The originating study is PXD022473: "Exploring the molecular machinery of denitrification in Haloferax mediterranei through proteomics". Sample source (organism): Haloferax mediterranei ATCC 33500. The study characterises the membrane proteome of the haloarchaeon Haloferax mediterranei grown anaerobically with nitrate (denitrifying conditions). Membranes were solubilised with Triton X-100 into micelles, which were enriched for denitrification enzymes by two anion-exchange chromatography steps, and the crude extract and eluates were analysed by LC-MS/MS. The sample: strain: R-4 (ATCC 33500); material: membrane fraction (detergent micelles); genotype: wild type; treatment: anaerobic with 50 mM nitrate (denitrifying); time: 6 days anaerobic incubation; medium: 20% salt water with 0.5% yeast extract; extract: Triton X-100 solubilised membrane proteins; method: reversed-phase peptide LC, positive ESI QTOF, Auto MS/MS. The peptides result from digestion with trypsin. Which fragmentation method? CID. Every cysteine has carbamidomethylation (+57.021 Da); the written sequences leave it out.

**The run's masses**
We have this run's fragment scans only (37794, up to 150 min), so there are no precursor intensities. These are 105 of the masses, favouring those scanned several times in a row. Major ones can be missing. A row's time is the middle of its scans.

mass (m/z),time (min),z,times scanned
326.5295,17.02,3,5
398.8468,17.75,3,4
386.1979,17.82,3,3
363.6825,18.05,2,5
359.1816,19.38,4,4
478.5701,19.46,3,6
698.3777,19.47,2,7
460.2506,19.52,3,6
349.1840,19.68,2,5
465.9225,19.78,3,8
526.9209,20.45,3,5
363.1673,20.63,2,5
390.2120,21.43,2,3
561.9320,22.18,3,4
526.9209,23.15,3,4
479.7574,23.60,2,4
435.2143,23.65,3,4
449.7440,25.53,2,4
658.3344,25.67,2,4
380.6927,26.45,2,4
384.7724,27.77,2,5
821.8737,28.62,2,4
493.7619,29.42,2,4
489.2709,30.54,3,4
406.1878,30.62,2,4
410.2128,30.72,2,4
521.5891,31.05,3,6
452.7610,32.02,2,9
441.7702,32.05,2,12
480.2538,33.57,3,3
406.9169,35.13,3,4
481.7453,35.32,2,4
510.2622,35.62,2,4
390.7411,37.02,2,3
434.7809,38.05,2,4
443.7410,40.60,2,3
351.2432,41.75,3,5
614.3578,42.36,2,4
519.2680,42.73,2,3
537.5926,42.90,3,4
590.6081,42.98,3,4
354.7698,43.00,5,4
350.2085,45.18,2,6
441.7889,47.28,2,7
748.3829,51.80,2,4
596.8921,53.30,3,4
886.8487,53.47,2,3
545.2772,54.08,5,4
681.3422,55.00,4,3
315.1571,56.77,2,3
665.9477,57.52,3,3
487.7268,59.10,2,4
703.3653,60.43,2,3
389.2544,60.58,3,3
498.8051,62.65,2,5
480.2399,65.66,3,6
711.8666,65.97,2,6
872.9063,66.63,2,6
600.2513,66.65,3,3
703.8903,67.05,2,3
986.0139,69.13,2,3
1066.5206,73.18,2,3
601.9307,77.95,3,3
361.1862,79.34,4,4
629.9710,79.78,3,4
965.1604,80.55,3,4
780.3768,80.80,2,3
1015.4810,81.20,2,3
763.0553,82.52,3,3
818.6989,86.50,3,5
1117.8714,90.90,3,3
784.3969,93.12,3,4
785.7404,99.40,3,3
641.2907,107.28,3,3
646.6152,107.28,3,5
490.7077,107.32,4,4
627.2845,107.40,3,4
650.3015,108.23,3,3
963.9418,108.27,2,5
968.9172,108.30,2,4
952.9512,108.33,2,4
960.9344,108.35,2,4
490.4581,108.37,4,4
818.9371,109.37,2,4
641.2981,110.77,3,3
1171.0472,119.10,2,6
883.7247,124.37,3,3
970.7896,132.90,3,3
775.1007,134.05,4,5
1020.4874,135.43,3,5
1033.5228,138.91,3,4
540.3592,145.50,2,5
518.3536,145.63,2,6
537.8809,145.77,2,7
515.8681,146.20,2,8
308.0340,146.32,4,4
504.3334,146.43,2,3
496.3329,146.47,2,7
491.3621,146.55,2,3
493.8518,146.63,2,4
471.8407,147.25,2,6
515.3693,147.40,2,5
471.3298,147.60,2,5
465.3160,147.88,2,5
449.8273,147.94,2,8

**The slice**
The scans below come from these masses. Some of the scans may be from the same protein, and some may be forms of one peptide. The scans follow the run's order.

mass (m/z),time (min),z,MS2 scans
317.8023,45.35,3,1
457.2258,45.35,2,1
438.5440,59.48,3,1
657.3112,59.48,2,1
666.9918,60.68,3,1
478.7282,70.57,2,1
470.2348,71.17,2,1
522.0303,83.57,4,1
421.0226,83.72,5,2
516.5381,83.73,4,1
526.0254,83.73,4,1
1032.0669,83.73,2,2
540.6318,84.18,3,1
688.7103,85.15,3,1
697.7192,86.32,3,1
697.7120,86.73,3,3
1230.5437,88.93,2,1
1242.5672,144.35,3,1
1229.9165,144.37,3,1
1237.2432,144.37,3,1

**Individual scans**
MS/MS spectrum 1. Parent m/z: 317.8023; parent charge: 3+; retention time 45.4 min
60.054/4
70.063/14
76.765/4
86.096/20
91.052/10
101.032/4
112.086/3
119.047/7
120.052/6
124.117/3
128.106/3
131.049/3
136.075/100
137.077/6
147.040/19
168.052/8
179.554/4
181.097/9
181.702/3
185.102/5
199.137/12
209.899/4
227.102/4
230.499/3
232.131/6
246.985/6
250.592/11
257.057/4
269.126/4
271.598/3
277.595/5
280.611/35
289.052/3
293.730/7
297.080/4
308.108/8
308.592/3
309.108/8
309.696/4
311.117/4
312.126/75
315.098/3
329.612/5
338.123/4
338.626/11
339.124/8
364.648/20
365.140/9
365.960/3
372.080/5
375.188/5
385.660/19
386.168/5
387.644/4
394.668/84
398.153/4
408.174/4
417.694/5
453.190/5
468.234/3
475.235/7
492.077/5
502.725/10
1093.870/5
Peak labels:
y4^2 280.611
y5^2 +D 338.123
y6^2 +L 394.668
y5-17^2 329.612
y6-18^2 385.660
precursor-17^3 312.126
imm L/I 86.096
imm R-17 112.086
imm Y 136.075
imm Y 13C 137.077
Candidate: YLDFAER plus a calcium ion in place of two protons (+37.947 Da), site not determined
Confidence: uncertain
Source protein: A-type ATP synthase subunit B (atpB, I3R1D2), if the peptide is right

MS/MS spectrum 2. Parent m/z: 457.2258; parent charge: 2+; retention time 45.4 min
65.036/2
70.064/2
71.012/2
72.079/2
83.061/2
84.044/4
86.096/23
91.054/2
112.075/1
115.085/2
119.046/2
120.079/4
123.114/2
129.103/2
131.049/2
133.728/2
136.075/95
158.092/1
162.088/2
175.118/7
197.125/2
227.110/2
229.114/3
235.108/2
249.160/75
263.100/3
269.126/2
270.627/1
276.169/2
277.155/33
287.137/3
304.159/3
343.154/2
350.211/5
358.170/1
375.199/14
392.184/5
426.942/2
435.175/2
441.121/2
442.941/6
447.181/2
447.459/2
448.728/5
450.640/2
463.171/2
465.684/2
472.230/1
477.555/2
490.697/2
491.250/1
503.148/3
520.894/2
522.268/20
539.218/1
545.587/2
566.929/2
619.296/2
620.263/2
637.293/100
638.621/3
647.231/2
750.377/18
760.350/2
Peak labels:
y1 +R 175.118
y2 +E 304.159
y3 +A 375.199
y4 +F 522.268
y5 +D 637.293
y6 +L 750.377
b2 +YL 277.155
b3 +D 392.184
y1-17 158.092
y2-17 287.137
y3-17 358.170
y5-17 620.263
a2 249.160
DF-28 internal 235.108
DF internal 263.100
imm E-18 84.044
imm L/I 86.096
imm F 120.079
imm Y 136.075
Candidate: YLDFAER
Confidence: secure
Source protein: A-type ATP synthase subunit B (atpB, I3R1D2)

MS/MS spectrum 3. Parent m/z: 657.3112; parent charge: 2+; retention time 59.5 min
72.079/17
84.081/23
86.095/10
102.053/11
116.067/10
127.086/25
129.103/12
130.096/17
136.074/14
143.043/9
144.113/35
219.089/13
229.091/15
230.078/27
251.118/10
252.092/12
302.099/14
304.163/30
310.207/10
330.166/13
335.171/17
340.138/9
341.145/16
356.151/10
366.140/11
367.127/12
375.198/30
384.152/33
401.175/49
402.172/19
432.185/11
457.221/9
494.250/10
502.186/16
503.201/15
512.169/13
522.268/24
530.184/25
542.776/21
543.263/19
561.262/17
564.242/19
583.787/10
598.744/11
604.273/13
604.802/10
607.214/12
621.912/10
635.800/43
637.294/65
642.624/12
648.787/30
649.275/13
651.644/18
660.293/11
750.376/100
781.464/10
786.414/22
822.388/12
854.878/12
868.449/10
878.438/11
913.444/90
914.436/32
Against scan 2, this peptide measures about 400.17 Da heavier. Recurring here: scan 2's y2, y3, y4, y5 and y6.
Peak labels:
y2 +ER 304.163
y3 +A 375.198
y4 +F 522.268
y5 +D 637.294
y6 +L 750.376
y7 +Y 913.444
y7^2 457.221
y8^2 +K[+43.0058] 542.776
b2 +DN 230.078
b3 +K[+43.0058] 401.175
b4 +Y 564.242
b3-17 384.152
b5-17 660.293
b5-18^2 330.166
precursor-17^2 648.787
K[+43.0058]Y internal 335.171
imm L/I 86.095
imm Y 136.074
Candidate: DNK[+43.0058]YLDFAER
Confidence: probable
Source protein: A-type ATP synthase subunit B (atpB, I3R1D2)

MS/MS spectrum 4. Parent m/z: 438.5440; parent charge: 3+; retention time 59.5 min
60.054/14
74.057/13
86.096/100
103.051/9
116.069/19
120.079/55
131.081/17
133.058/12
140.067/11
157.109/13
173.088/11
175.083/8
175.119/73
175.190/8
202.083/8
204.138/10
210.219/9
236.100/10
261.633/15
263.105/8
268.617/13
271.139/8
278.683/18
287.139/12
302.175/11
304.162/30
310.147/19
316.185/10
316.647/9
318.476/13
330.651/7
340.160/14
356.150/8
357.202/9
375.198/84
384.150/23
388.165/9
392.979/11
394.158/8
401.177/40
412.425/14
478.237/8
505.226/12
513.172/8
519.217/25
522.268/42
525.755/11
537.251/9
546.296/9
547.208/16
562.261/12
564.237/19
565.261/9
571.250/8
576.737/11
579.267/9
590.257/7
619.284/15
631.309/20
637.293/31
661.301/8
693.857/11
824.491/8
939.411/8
Peak labels:
y1 +R 175.119
y2 +E 304.162
y3 +A 375.198
y4 +F 522.268
y4^2 261.633
y5 +D 637.293
b3 +DNK[+43.0058] 401.177
b4 +Y 564.237
b7 +LDF 939.411
y1-18 157.109
y2-17 287.139
y5-18 619.284
y5-18^2 310.147
b3-17 384.150
b4-17 547.208
b5-17^2 330.651
b6-17^2 388.165
a2 202.083
DF internal 263.105
imm L/I 86.096
imm F 120.079
Candidate: DNK[+43.0058]YLDFAER
Confidence: uncertain
Alternative assignments: [+43.0058]-DNKYLDFAER (uncertain)
The fragments leave the site open.
Source protein: A-type ATP synthase subunit B (atpB, I3R1D2)

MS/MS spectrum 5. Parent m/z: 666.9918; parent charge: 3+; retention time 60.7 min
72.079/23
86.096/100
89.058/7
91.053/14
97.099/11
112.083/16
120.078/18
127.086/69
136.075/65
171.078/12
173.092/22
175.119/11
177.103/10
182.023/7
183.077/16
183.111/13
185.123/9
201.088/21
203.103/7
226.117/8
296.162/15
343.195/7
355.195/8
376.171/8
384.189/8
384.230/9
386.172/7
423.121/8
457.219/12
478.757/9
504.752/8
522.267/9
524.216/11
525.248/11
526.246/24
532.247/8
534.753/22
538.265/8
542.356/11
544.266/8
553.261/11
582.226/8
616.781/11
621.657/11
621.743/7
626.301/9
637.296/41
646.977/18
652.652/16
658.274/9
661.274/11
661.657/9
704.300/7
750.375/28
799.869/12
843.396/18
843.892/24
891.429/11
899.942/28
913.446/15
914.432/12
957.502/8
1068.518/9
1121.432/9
Relative to scan 3, the neutral mass is about 685.35 Da heavier. Shared peaks include that scan's y4, y5, y6, y7 and y7^2.
Peak labels:
y1 +R 175.119
y4 +FAE 522.267
y5 +D 637.296
y6 +L 750.375
y7 +Y 913.446
y7^2 457.219
y12^2 799.869
y13^2 +S 843.396
y14^2 +L 899.942
b2 +EA 201.088
y14-17^2 891.429
b2-18 183.077
b3-18 296.162
b9-18 1068.518
b9-18^2 534.753
b10-17^2 616.781
a2 173.092
imm L/I 86.096
imm F 120.078
imm Y 136.075
y13^2 13C 843.892
Candidate: EALSERDNK[+43.0058]YLDFAER
Confidence: probable
Source protein: A-type ATP synthase subunit B (atpB, I3R1D2)

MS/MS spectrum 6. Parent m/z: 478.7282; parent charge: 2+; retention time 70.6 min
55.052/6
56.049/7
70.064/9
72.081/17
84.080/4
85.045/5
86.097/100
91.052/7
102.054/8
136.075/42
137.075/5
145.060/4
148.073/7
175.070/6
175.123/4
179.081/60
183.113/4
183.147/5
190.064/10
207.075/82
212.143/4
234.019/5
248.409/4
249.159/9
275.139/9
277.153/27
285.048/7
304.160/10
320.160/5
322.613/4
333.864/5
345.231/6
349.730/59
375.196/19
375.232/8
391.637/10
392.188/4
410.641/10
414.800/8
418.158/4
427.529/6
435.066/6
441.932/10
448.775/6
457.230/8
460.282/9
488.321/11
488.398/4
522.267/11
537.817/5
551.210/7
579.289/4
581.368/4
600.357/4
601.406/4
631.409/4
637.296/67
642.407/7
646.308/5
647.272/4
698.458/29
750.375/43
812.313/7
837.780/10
Compared with scan 2, the neutral mass is about 43.00 Da heavier. Shared peaks include that scan's y2, y3, y4, y5 and y6. Shifted by that mass: that scan's b2 to 320.160.
Peak labels:
y2 +ER 304.160
y3 +A 375.196
y4 +F 522.267
y5 +D 637.296
y6 +L 750.375
b1 +[+43.0058]-Y 207.075
b2 +L 320.160
a1 179.081
imm L/I 86.097
imm E 102.054
imm Y 136.075
Candidate: [+43.0058]-YLDFAER
Confidence: probable
Source protein: A-type ATP synthase subunit B (atpB, I3R1D2)

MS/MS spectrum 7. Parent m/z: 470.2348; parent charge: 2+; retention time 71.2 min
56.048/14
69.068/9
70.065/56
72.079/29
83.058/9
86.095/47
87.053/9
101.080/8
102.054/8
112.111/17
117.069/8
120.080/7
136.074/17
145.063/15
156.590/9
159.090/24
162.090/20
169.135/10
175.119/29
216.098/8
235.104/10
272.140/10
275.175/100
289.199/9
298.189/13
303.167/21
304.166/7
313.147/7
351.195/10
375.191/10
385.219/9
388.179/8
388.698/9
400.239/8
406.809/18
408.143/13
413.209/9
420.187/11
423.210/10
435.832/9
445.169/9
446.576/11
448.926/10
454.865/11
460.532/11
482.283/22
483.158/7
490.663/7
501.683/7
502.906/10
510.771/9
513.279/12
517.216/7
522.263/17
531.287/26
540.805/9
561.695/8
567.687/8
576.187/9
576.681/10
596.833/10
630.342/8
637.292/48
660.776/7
Compared with scan 2, the neutral mass is about 26.02 Da heavier. Shared peaks include scan 2's y1, y2, y3, y4 and y5. Moved by the same mass: that scan's b2 to 303.167.
Peak labels:
y1 +R 175.119
y2 +E 304.166
y3 +A 375.191
y4 +F 522.263
y5 +D 637.292
b2 +[+26.0157]-YL 303.167
a1 162.090
a2 275.175
imm L/I 86.095
imm E 102.054
imm F 120.080
imm Y 136.074
Candidate: [+26.0157]-YLDFAER
Confidence: favoured
Source protein: A-type ATP synthase subunit B (atpB, I3R1D2), if the peptide is right

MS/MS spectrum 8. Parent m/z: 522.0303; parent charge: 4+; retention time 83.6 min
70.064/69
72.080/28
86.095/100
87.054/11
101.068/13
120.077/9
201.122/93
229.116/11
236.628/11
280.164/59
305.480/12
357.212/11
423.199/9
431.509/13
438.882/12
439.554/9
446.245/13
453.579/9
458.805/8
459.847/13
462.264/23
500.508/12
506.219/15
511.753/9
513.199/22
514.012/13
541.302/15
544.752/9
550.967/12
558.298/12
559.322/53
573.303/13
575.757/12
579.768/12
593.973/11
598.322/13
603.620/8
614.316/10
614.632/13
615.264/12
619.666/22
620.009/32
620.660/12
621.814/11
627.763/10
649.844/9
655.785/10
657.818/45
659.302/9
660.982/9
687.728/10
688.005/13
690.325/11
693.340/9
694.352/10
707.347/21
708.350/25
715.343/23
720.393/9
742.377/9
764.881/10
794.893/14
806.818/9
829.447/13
Peak labels:
y4 462.264
y5 +P 559.322
y5^2 280.164
y17^3 619.666
b2 +DL 229.116
b6 615.264
b12^2 657.818
b13^2 +V 707.347
y5-18 541.302
a2 201.122
imm P 70.064
imm V 72.080
imm L/I 86.095
imm N 87.054
Candidate: DLNSQGLRPPVDVLPSLSR + a sodium ion in place of a proton (+21.982 Da) (site open)
Confidence: uncertain
Source protein: A-type ATP synthase subunit B (atpB, I3R1D2), if the peptide is right

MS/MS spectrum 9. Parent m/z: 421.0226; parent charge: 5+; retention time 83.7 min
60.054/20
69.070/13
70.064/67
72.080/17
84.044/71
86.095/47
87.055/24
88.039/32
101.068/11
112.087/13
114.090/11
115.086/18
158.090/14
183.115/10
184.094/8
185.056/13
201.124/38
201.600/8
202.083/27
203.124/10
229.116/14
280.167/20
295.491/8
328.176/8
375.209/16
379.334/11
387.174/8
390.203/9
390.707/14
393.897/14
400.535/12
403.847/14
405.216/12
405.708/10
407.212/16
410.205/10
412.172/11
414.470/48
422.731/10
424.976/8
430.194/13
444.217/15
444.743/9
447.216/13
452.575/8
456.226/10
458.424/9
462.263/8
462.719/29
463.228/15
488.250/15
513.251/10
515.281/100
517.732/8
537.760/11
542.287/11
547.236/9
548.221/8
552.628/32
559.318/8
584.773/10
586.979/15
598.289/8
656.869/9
Peak labels: none
Candidate: unidentified

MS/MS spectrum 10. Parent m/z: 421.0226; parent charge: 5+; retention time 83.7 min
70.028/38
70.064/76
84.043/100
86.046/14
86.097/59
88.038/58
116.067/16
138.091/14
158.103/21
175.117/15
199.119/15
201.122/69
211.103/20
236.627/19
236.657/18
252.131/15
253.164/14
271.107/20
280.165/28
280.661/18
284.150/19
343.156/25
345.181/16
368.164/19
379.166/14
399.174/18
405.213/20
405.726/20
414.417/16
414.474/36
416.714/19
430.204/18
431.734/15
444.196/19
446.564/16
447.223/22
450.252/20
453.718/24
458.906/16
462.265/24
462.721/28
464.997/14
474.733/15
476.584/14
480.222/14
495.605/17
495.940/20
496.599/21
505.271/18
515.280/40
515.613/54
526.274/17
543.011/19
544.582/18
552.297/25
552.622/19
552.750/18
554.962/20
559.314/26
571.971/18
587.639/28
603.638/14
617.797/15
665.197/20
Peak labels: none
Candidate: no peptide assigned

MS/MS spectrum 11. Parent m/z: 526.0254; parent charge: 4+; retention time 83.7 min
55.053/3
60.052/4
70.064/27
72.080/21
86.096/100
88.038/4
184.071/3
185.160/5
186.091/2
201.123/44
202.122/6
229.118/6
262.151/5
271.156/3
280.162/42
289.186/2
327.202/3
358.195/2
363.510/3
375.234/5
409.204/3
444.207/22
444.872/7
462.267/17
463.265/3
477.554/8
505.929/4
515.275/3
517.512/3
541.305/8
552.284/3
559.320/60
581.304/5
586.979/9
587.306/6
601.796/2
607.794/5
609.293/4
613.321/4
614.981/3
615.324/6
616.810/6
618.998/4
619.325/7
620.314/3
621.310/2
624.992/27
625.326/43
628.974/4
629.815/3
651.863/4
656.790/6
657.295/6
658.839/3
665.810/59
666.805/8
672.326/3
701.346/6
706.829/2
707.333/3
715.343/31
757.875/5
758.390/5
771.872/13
Peak labels:
y2 +SR 262.151
y3 +L 375.234
y4 +S 462.267
y5 +P 559.320
y5^2 280.162
y14^3 515.275
y16^3 +SQ 586.979
y17^3 +N 624.992
b2 +DL 229.118
b12^2 665.810
b13^2 +V 715.343
b14^2 +L 771.872
y5-18 541.305
y5-18^2 271.156
b12-17^2 657.295
b13-17^2 706.829
a1 88.038
a2 201.123
imm P 70.064
imm V 72.080
imm L/I 86.096
y17^3 13C 625.326
b13-17^2 13C 707.333
Candidate: DLNSQGLRPPVDVLPSLSR + a calcium ion in place of two protons (+37.947 Da) (site open)
Confidence: probable
Source protein: A-type ATP synthase subunit B (atpB, I3R1D2)

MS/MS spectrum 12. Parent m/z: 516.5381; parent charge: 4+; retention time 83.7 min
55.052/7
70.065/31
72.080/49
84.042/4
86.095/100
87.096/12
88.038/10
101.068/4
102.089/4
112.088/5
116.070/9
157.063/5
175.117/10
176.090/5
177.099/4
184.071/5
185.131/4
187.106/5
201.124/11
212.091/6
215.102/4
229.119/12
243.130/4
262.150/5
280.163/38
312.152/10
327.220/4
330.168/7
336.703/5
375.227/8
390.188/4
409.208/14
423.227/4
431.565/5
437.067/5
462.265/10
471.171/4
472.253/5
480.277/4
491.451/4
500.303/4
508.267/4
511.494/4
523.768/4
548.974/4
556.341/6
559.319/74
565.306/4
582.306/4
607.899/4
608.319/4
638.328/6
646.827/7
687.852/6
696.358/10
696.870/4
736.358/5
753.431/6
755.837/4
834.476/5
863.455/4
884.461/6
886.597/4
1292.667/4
Relative to scan 11, the neutral mass is about 37.95 Da lighter. Recurring here: scan 11's b2, y2, y3, y4, y5 and y5^2. Moved by the same mass, divided by the ion's charge: that scan's b12^2 to 646.827, b13^2 to 696.358.
Peak labels:
y1 +R 175.117
y2 +S 262.150
y3 +L 375.227
y4 +S 462.265
y5 +P 559.319
y5^2 280.163
y6^2 +L 336.703
y14^2 753.431
b2 +DL 229.119
b8 884.461
b12 1292.667
b12^2 646.827
b13^2 +V 696.358
b12-17^2 638.328
b13-17^2 687.852
a1 88.038
a2 201.124
VD-28 internal 187.106
VD internal 215.102
PVD internal 312.152
PPVD internal 409.208
imm P 70.065
imm V 72.080
imm Q-17 84.042
imm L/I 86.095
imm R-17 112.088
Candidate: DLNSQGLRPPVDVLPSLSR
Confidence: secure
Source protein: A-type ATP synthase subunit B (atpB, I3R1D2)

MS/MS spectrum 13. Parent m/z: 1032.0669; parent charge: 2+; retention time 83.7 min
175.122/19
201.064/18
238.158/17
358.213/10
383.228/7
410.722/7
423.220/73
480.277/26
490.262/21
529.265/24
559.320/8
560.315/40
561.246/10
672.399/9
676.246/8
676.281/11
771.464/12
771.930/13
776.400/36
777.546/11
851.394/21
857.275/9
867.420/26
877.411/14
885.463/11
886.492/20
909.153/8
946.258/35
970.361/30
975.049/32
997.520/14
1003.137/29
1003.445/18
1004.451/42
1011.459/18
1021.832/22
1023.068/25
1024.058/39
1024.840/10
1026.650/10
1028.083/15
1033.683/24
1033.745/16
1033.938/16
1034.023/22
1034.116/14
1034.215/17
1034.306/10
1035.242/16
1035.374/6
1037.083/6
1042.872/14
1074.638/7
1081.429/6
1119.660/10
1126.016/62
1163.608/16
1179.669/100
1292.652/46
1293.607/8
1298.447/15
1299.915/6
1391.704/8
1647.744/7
The same neutral mass as scan 12, at another charge and at about the same time. Recurring here: scan 12's b12, y1 and y5.
Peak labels:
y1 +R 175.122
y5 559.320
y6 +L 672.399
y7 +V 771.464
y8 +D 886.492
y11 +PPV 1179.669
b12 1292.652
b13 +V 1391.704
y3-17 358.213
b8-17 867.420
precursor-18^2 1023.068
Candidate: DLNSQGLRPPVDVLPSLSR
Confidence: probable
Source protein: A-type ATP synthase subunit B (atpB, I3R1D2)

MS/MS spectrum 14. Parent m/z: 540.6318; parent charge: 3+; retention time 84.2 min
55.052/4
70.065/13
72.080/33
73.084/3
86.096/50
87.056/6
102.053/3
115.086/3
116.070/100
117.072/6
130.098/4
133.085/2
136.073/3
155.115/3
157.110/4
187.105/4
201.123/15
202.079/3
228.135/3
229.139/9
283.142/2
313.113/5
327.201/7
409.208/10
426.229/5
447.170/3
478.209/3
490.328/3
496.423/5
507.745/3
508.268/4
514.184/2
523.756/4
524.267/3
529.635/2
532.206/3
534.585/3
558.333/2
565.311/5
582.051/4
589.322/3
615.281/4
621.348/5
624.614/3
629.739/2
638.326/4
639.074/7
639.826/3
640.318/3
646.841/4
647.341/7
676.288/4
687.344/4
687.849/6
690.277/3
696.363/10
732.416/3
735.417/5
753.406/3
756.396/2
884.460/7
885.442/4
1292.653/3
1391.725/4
Against scan 13, the neutral mass is about 443.25 Da lighter. Shared peaks include that scan's b12 and b13. Moved by the same mass: that scan's y5 to 116.070 (y1 here).
Peak labels:
y1 +P 116.070
b6 615.281
b8 +LR 884.460
b11^2 +PPV 589.322
b12 +D 1292.653
b12^2 646.841
b13 +V 1391.725
b13^2 696.363
b12-17^2 638.326
b13-17^2 687.849
a2 201.123
LN internal 228.135
PPVD internal 409.208
imm P 70.065
imm V 72.080
imm L/I 86.096
imm N 87.056
imm V 13C 73.084
y1 13C 117.072
b12^2 13C 647.341
Candidate: DLNSQGLRPPVDVLP
Confidence: uncertain
Source protein: A-type ATP synthase subunit B (atpB, I3R1D2), if the peptide is right

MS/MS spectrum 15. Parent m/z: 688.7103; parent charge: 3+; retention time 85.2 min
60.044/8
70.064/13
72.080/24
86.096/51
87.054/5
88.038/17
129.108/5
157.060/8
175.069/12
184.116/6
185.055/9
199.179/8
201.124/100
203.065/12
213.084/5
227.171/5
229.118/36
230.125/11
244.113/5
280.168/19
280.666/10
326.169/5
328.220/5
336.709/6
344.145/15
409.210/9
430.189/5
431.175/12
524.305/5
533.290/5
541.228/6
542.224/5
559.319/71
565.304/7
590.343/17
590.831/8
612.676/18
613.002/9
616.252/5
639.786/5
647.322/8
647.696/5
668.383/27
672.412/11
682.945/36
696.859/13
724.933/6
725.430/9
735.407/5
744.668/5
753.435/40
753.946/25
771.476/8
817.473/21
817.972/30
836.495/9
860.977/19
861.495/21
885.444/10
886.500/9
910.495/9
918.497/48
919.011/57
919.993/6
Compared with scan 12, this peptide measures about 0.99 Da heavier. Shared peaks include scan 12's b2, y5, y5^2, y6^2 and y14^2. Shifted by that mass, divided by the ion's charge: that scan's b8 to 885.444, b12^2 to 647.322, b13^2 to 696.859.
Peak labels:
y5 559.319
y5^2 280.168
y6 +L 672.412
y6^2 336.709
y7 +V 771.476
y8 +D 886.500
y11^2 +PPV 590.343
y12^2 +R 668.383
y13^2 +L 724.933
y14^2 +G 753.435
y15^2 +Q 817.473
y16^2 +S 860.977
y17^2 +N[+0.9840] 918.497
b2 +DL 229.118
b3 +N[+0.9840] 344.145
b4 +S 431.175
b6 +QG 616.252
b8 +LR 885.444
b12^2 647.322
b13^2 +V 696.859
y10-17^2 533.290
b5-18 541.228
a1 88.038
a2 201.124
N[+0.9840]S-18 internal 185.055
N[+0.9840]S internal 203.065
PPVD internal 409.210
PVDVL internal 524.305
imm S 60.044
imm P 70.064
imm V 72.080
imm L/I 86.096
y13^2 13C 725.430
y15^2 13C 817.972
Candidate: DLN[+0.9840]SQGLRPPVDVLPSLSR
Confidence: secure
Source protein: A-type ATP synthase subunit B (atpB, I3R1D2)

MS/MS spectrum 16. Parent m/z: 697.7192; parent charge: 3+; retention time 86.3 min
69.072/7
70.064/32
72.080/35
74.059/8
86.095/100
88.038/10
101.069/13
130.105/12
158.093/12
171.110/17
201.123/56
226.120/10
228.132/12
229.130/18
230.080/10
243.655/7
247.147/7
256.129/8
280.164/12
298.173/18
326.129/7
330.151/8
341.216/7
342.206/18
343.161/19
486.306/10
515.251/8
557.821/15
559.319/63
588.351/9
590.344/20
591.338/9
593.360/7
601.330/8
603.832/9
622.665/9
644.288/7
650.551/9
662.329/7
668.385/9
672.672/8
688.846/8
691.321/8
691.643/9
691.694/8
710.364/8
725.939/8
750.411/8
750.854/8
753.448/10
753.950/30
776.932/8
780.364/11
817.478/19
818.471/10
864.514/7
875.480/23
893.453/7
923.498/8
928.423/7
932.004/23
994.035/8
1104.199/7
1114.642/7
Peak labels:
y5 559.319
y5^2 280.164
y11^2 590.344
y12^2 +R 668.385
y14^2 +GL 753.448
y15^2 +Q 817.478
y17^2 +NS[+27.9949] 932.004
b3 +DLN 343.161
b13^2 710.364
y1-17 158.093
y17-17^2 923.498
b3-17 326.129
a1 88.038
a2 201.123
LN internal 228.132
imm P 70.064
imm V 72.080
imm L/I 86.095
Candidate: DLNS[+27.9949]QGLRPPVDVLPSLSR
Confidence: uncertain
Source protein: A-type ATP synthase subunit B (atpB, I3R1D2), if the peptide is right

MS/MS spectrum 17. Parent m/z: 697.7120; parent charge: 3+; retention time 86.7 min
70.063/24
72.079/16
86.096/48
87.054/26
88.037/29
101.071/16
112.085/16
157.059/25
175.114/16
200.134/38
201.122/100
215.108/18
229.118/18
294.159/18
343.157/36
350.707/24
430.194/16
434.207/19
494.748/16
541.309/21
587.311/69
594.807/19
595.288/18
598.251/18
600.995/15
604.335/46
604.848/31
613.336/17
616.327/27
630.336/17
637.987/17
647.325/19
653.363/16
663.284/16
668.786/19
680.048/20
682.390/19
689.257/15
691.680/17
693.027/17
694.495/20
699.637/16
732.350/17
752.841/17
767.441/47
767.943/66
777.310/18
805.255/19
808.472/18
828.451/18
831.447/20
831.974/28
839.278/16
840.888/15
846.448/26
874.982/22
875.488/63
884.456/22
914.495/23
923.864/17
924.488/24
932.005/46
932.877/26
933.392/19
Peak labels:
y5 587.311
y5^2 294.159
y6^2 +L 350.707
y8 +DV 914.495
y11^2 +PPV 604.335
y12^2 +R 682.390
y14^2 +GL 767.441
y16^2 +SQ 874.982
y17^2 +N 932.005
b2 +DL 229.118
b3 +N 343.157
b4 +S 430.194
b8 884.456
b6-17 598.251
a2 201.122
imm P 70.063
imm V 72.079
imm L/I 86.096
imm N 87.054
imm Q 101.071
imm R-17 112.085
y14^2 13C 767.943
Candidate: DLNSQGLRPPVDVLPS[+27.9949]LSR
Confidence: uncertain
Alternative assignments: DLNSQGLRPPVDVLPSLS[+27.9949]R (uncertain)
The fragments leave the site open.
Source protein: A-type ATP synthase subunit B (atpB, I3R1D2)

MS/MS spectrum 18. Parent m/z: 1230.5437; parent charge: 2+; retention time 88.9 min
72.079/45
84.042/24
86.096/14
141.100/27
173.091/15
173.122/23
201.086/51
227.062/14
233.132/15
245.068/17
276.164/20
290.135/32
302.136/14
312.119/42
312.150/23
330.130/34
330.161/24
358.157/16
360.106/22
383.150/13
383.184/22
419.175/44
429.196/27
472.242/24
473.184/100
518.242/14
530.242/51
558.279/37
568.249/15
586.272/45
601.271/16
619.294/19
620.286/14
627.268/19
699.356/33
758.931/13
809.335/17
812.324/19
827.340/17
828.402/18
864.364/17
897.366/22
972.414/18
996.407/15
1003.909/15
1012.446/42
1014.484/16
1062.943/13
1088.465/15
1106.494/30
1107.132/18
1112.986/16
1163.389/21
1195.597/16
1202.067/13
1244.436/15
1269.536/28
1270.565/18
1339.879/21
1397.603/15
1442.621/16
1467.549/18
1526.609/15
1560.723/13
Peak labels:
y3 +AEA 290.135
y4 +E 419.175
y5 +V 518.242
y6 +T 619.294
b3 +IDE 358.157
b4 +D 473.184
b5 +L 586.272
b6 +I 699.356
b7 +E 828.402
b9 +DY 1106.494
b10 +Y 1269.536
b11 +Q 1397.603
y2-18 201.086
y6-18 601.271
b9-18 1088.465
a3 330.161
a5 558.279
AET internal 302.136
EAE-18 internal 312.119
EAE internal 330.130
VEAE internal 429.196
imm V 72.079
imm L/I 86.096
Candidate: IDEDLIEDYYQEDAETVEAEA
Confidence: probable
Source protein: A-type ATP synthase subunit B (atpB, I3R1D2)

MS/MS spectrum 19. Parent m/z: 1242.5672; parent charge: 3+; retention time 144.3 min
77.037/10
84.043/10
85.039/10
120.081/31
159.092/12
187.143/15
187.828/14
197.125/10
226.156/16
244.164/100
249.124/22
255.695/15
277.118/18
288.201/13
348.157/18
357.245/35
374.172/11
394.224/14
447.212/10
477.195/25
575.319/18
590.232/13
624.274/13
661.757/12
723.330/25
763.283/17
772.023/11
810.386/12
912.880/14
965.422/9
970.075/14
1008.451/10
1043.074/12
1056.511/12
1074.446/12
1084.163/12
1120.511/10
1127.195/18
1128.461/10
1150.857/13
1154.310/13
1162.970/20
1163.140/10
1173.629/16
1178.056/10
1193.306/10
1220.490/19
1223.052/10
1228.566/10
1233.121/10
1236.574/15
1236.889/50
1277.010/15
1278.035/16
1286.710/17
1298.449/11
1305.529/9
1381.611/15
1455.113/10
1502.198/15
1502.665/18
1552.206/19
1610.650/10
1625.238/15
Peak labels: none
Candidate: unassigned

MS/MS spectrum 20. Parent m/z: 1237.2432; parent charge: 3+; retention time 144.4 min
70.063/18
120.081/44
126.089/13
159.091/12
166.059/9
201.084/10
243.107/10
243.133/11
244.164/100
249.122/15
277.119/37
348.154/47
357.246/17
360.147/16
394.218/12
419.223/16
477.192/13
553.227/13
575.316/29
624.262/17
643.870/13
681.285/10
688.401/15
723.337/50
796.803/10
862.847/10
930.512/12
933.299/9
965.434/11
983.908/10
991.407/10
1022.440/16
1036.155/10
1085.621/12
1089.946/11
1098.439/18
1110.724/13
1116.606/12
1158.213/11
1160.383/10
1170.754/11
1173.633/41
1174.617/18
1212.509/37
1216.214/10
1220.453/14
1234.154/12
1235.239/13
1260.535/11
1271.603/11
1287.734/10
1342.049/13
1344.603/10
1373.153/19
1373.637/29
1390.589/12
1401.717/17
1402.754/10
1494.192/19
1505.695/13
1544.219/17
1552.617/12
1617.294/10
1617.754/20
Peak labels:
y2 +PK 244.164
y3 +L 357.246
y5 +SM 575.316
y6 +L 688.401
y8 +EL 930.512
y9 +W 1116.606
y10 +G 1173.633
y11^2 +I 643.870
y12 +D 1401.717
y24^2 1373.153
y26^2 +NQ 1494.192
y28^2 +FV 1617.294
b2 +FE 277.119
b3 +A 348.154
b4 +E 477.192
b5 +F 624.262
b6 +V 723.337
b8 +NQ 965.434
b9 +G 1022.440
a2 249.122
EA internal 201.084
NQ internal 243.107
IE internal 243.133
imm P 70.063
imm F 120.081
imm W 159.091
Candidate: FEAEFVNQGFDSDQSIEETLDIGWELLSMLPK + a sodium ion in place of a proton (+21.982 Da) (site open)
Confidence: uncertain
Source protein: A-type ATP synthase subunit B (atpB, I3R1D2), if the peptide is right

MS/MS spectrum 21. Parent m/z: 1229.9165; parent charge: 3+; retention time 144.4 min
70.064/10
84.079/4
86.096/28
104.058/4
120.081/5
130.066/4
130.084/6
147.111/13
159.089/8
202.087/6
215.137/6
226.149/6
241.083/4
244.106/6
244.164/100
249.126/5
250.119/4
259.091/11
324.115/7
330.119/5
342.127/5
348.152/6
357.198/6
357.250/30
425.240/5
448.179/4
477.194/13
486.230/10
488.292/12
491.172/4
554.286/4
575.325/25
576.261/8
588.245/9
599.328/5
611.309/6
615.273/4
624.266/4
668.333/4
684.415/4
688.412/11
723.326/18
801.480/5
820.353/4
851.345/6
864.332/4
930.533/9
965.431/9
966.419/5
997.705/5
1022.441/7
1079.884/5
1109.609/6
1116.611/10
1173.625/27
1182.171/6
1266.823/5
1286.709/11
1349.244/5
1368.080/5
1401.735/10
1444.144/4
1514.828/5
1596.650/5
Peak labels:
y1 +K 147.111
y2 +P 244.164
y3 +L 357.250
y4 +M 488.292
y5 +S 575.325
y6 +L 688.412
y7 +L 801.480
y8 +E 930.533
y9 +W 1116.611
y10 +G 1173.625
y11 +I 1286.709
y12 +D 1401.735
y13 +L 1514.828
b3 +FEA 348.152
b4 +E 477.194
b5 +F 624.266
b6 +V 723.326
b8 +NQ 965.431
b9 +G 1022.441
y1-17 130.084
b7-17 820.353
b14-18 1596.650
a2 249.126
TL internal 215.137
GW internal 244.106
EE internal 259.091
QGFD internal 448.179
IGWE internal 486.230
imm P 70.064
imm K-17 84.079
imm L/I 86.096
imm F 120.081
imm W 159.089
Candidate: FEAEFVNQGFDSDQSIEETLDIGWELLSMLPK
Confidence: secure
Source protein: A-type ATP synthase subunit B (atpB, I3R1D2)

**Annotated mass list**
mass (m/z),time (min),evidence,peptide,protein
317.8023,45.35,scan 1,YLDFAER + a calcium ion in place of two protons (+37.947 Da) (site open) (uncertain),"atpB, if the peptide is right"
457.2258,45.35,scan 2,YLDFAER,atpB
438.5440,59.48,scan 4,DNK[+43.0058]YLDFAER (site uncertain),atpB
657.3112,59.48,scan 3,DNK[+43.0058]YLDFAER,atpB
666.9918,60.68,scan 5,EALSERDNK[+43.0058]YLDFAER,atpB
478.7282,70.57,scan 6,[+43.0058]-YLDFAER,atpB
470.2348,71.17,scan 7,[+26.0157]-YLDFAER (uncertain),"atpB, if the peptide is right"
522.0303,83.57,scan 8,DLNSQGLRPPVDVLPSLSR with a sodium ion in place of a proton (+21.982 Da); the site is not settled (only a guess),"atpB, if the peptide is right"
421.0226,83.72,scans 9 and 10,unknown,-
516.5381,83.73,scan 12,DLNSQGLRPPVDVLPSLSR,atpB
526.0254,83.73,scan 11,DLNSQGLRPPVDVLPSLSR with a calcium ion in place of two protons (+37.947 Da); the site is not settled,atpB
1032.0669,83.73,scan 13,DLNSQGLRPPVDVLPSLSR,atpB
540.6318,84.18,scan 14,DLNSQGLRPPVDVLP (uncertain),"atpB, if the peptide is right"
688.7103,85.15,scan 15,DLN[+0.9840]SQGLRPPVDVLPSLSR,atpB
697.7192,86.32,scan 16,DLNS[+27.9949]QGLRPPVDVLPSLSR (only a guess),"atpB, if the peptide is right"
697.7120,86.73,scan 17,DLNSQGLRPPVDVLPS[+27.9949]LSR (site uncertain),atpB
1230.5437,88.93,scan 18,IDEDLIEDYYQEDAETVEAEA,atpB
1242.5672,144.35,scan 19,unknown,-
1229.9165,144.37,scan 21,FEAEFVNQGFDSDQSIEETLDIGWELLSMLPK,atpB
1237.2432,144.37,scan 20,"FEAEFVNQGFDSDQSIEETLDIGWELLSMLPK and a sodium ion in place of a proton (+21.982 Da), position not fixed by the fragments (only a guess)","atpB, if the peptide is right"

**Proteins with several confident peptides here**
- Scans 2, 3, 4, 5, 6, 11, 12, 13, 15, 17, 18 and 21: 6 peptides of A-type ATP synthase subunit B (atpB, I3R1D2). These scans cover residues 335-353, 395-442 and 448-468 of its 468 residues. Scans 1, 7, 8, 14, 16 and 20 may belong here too.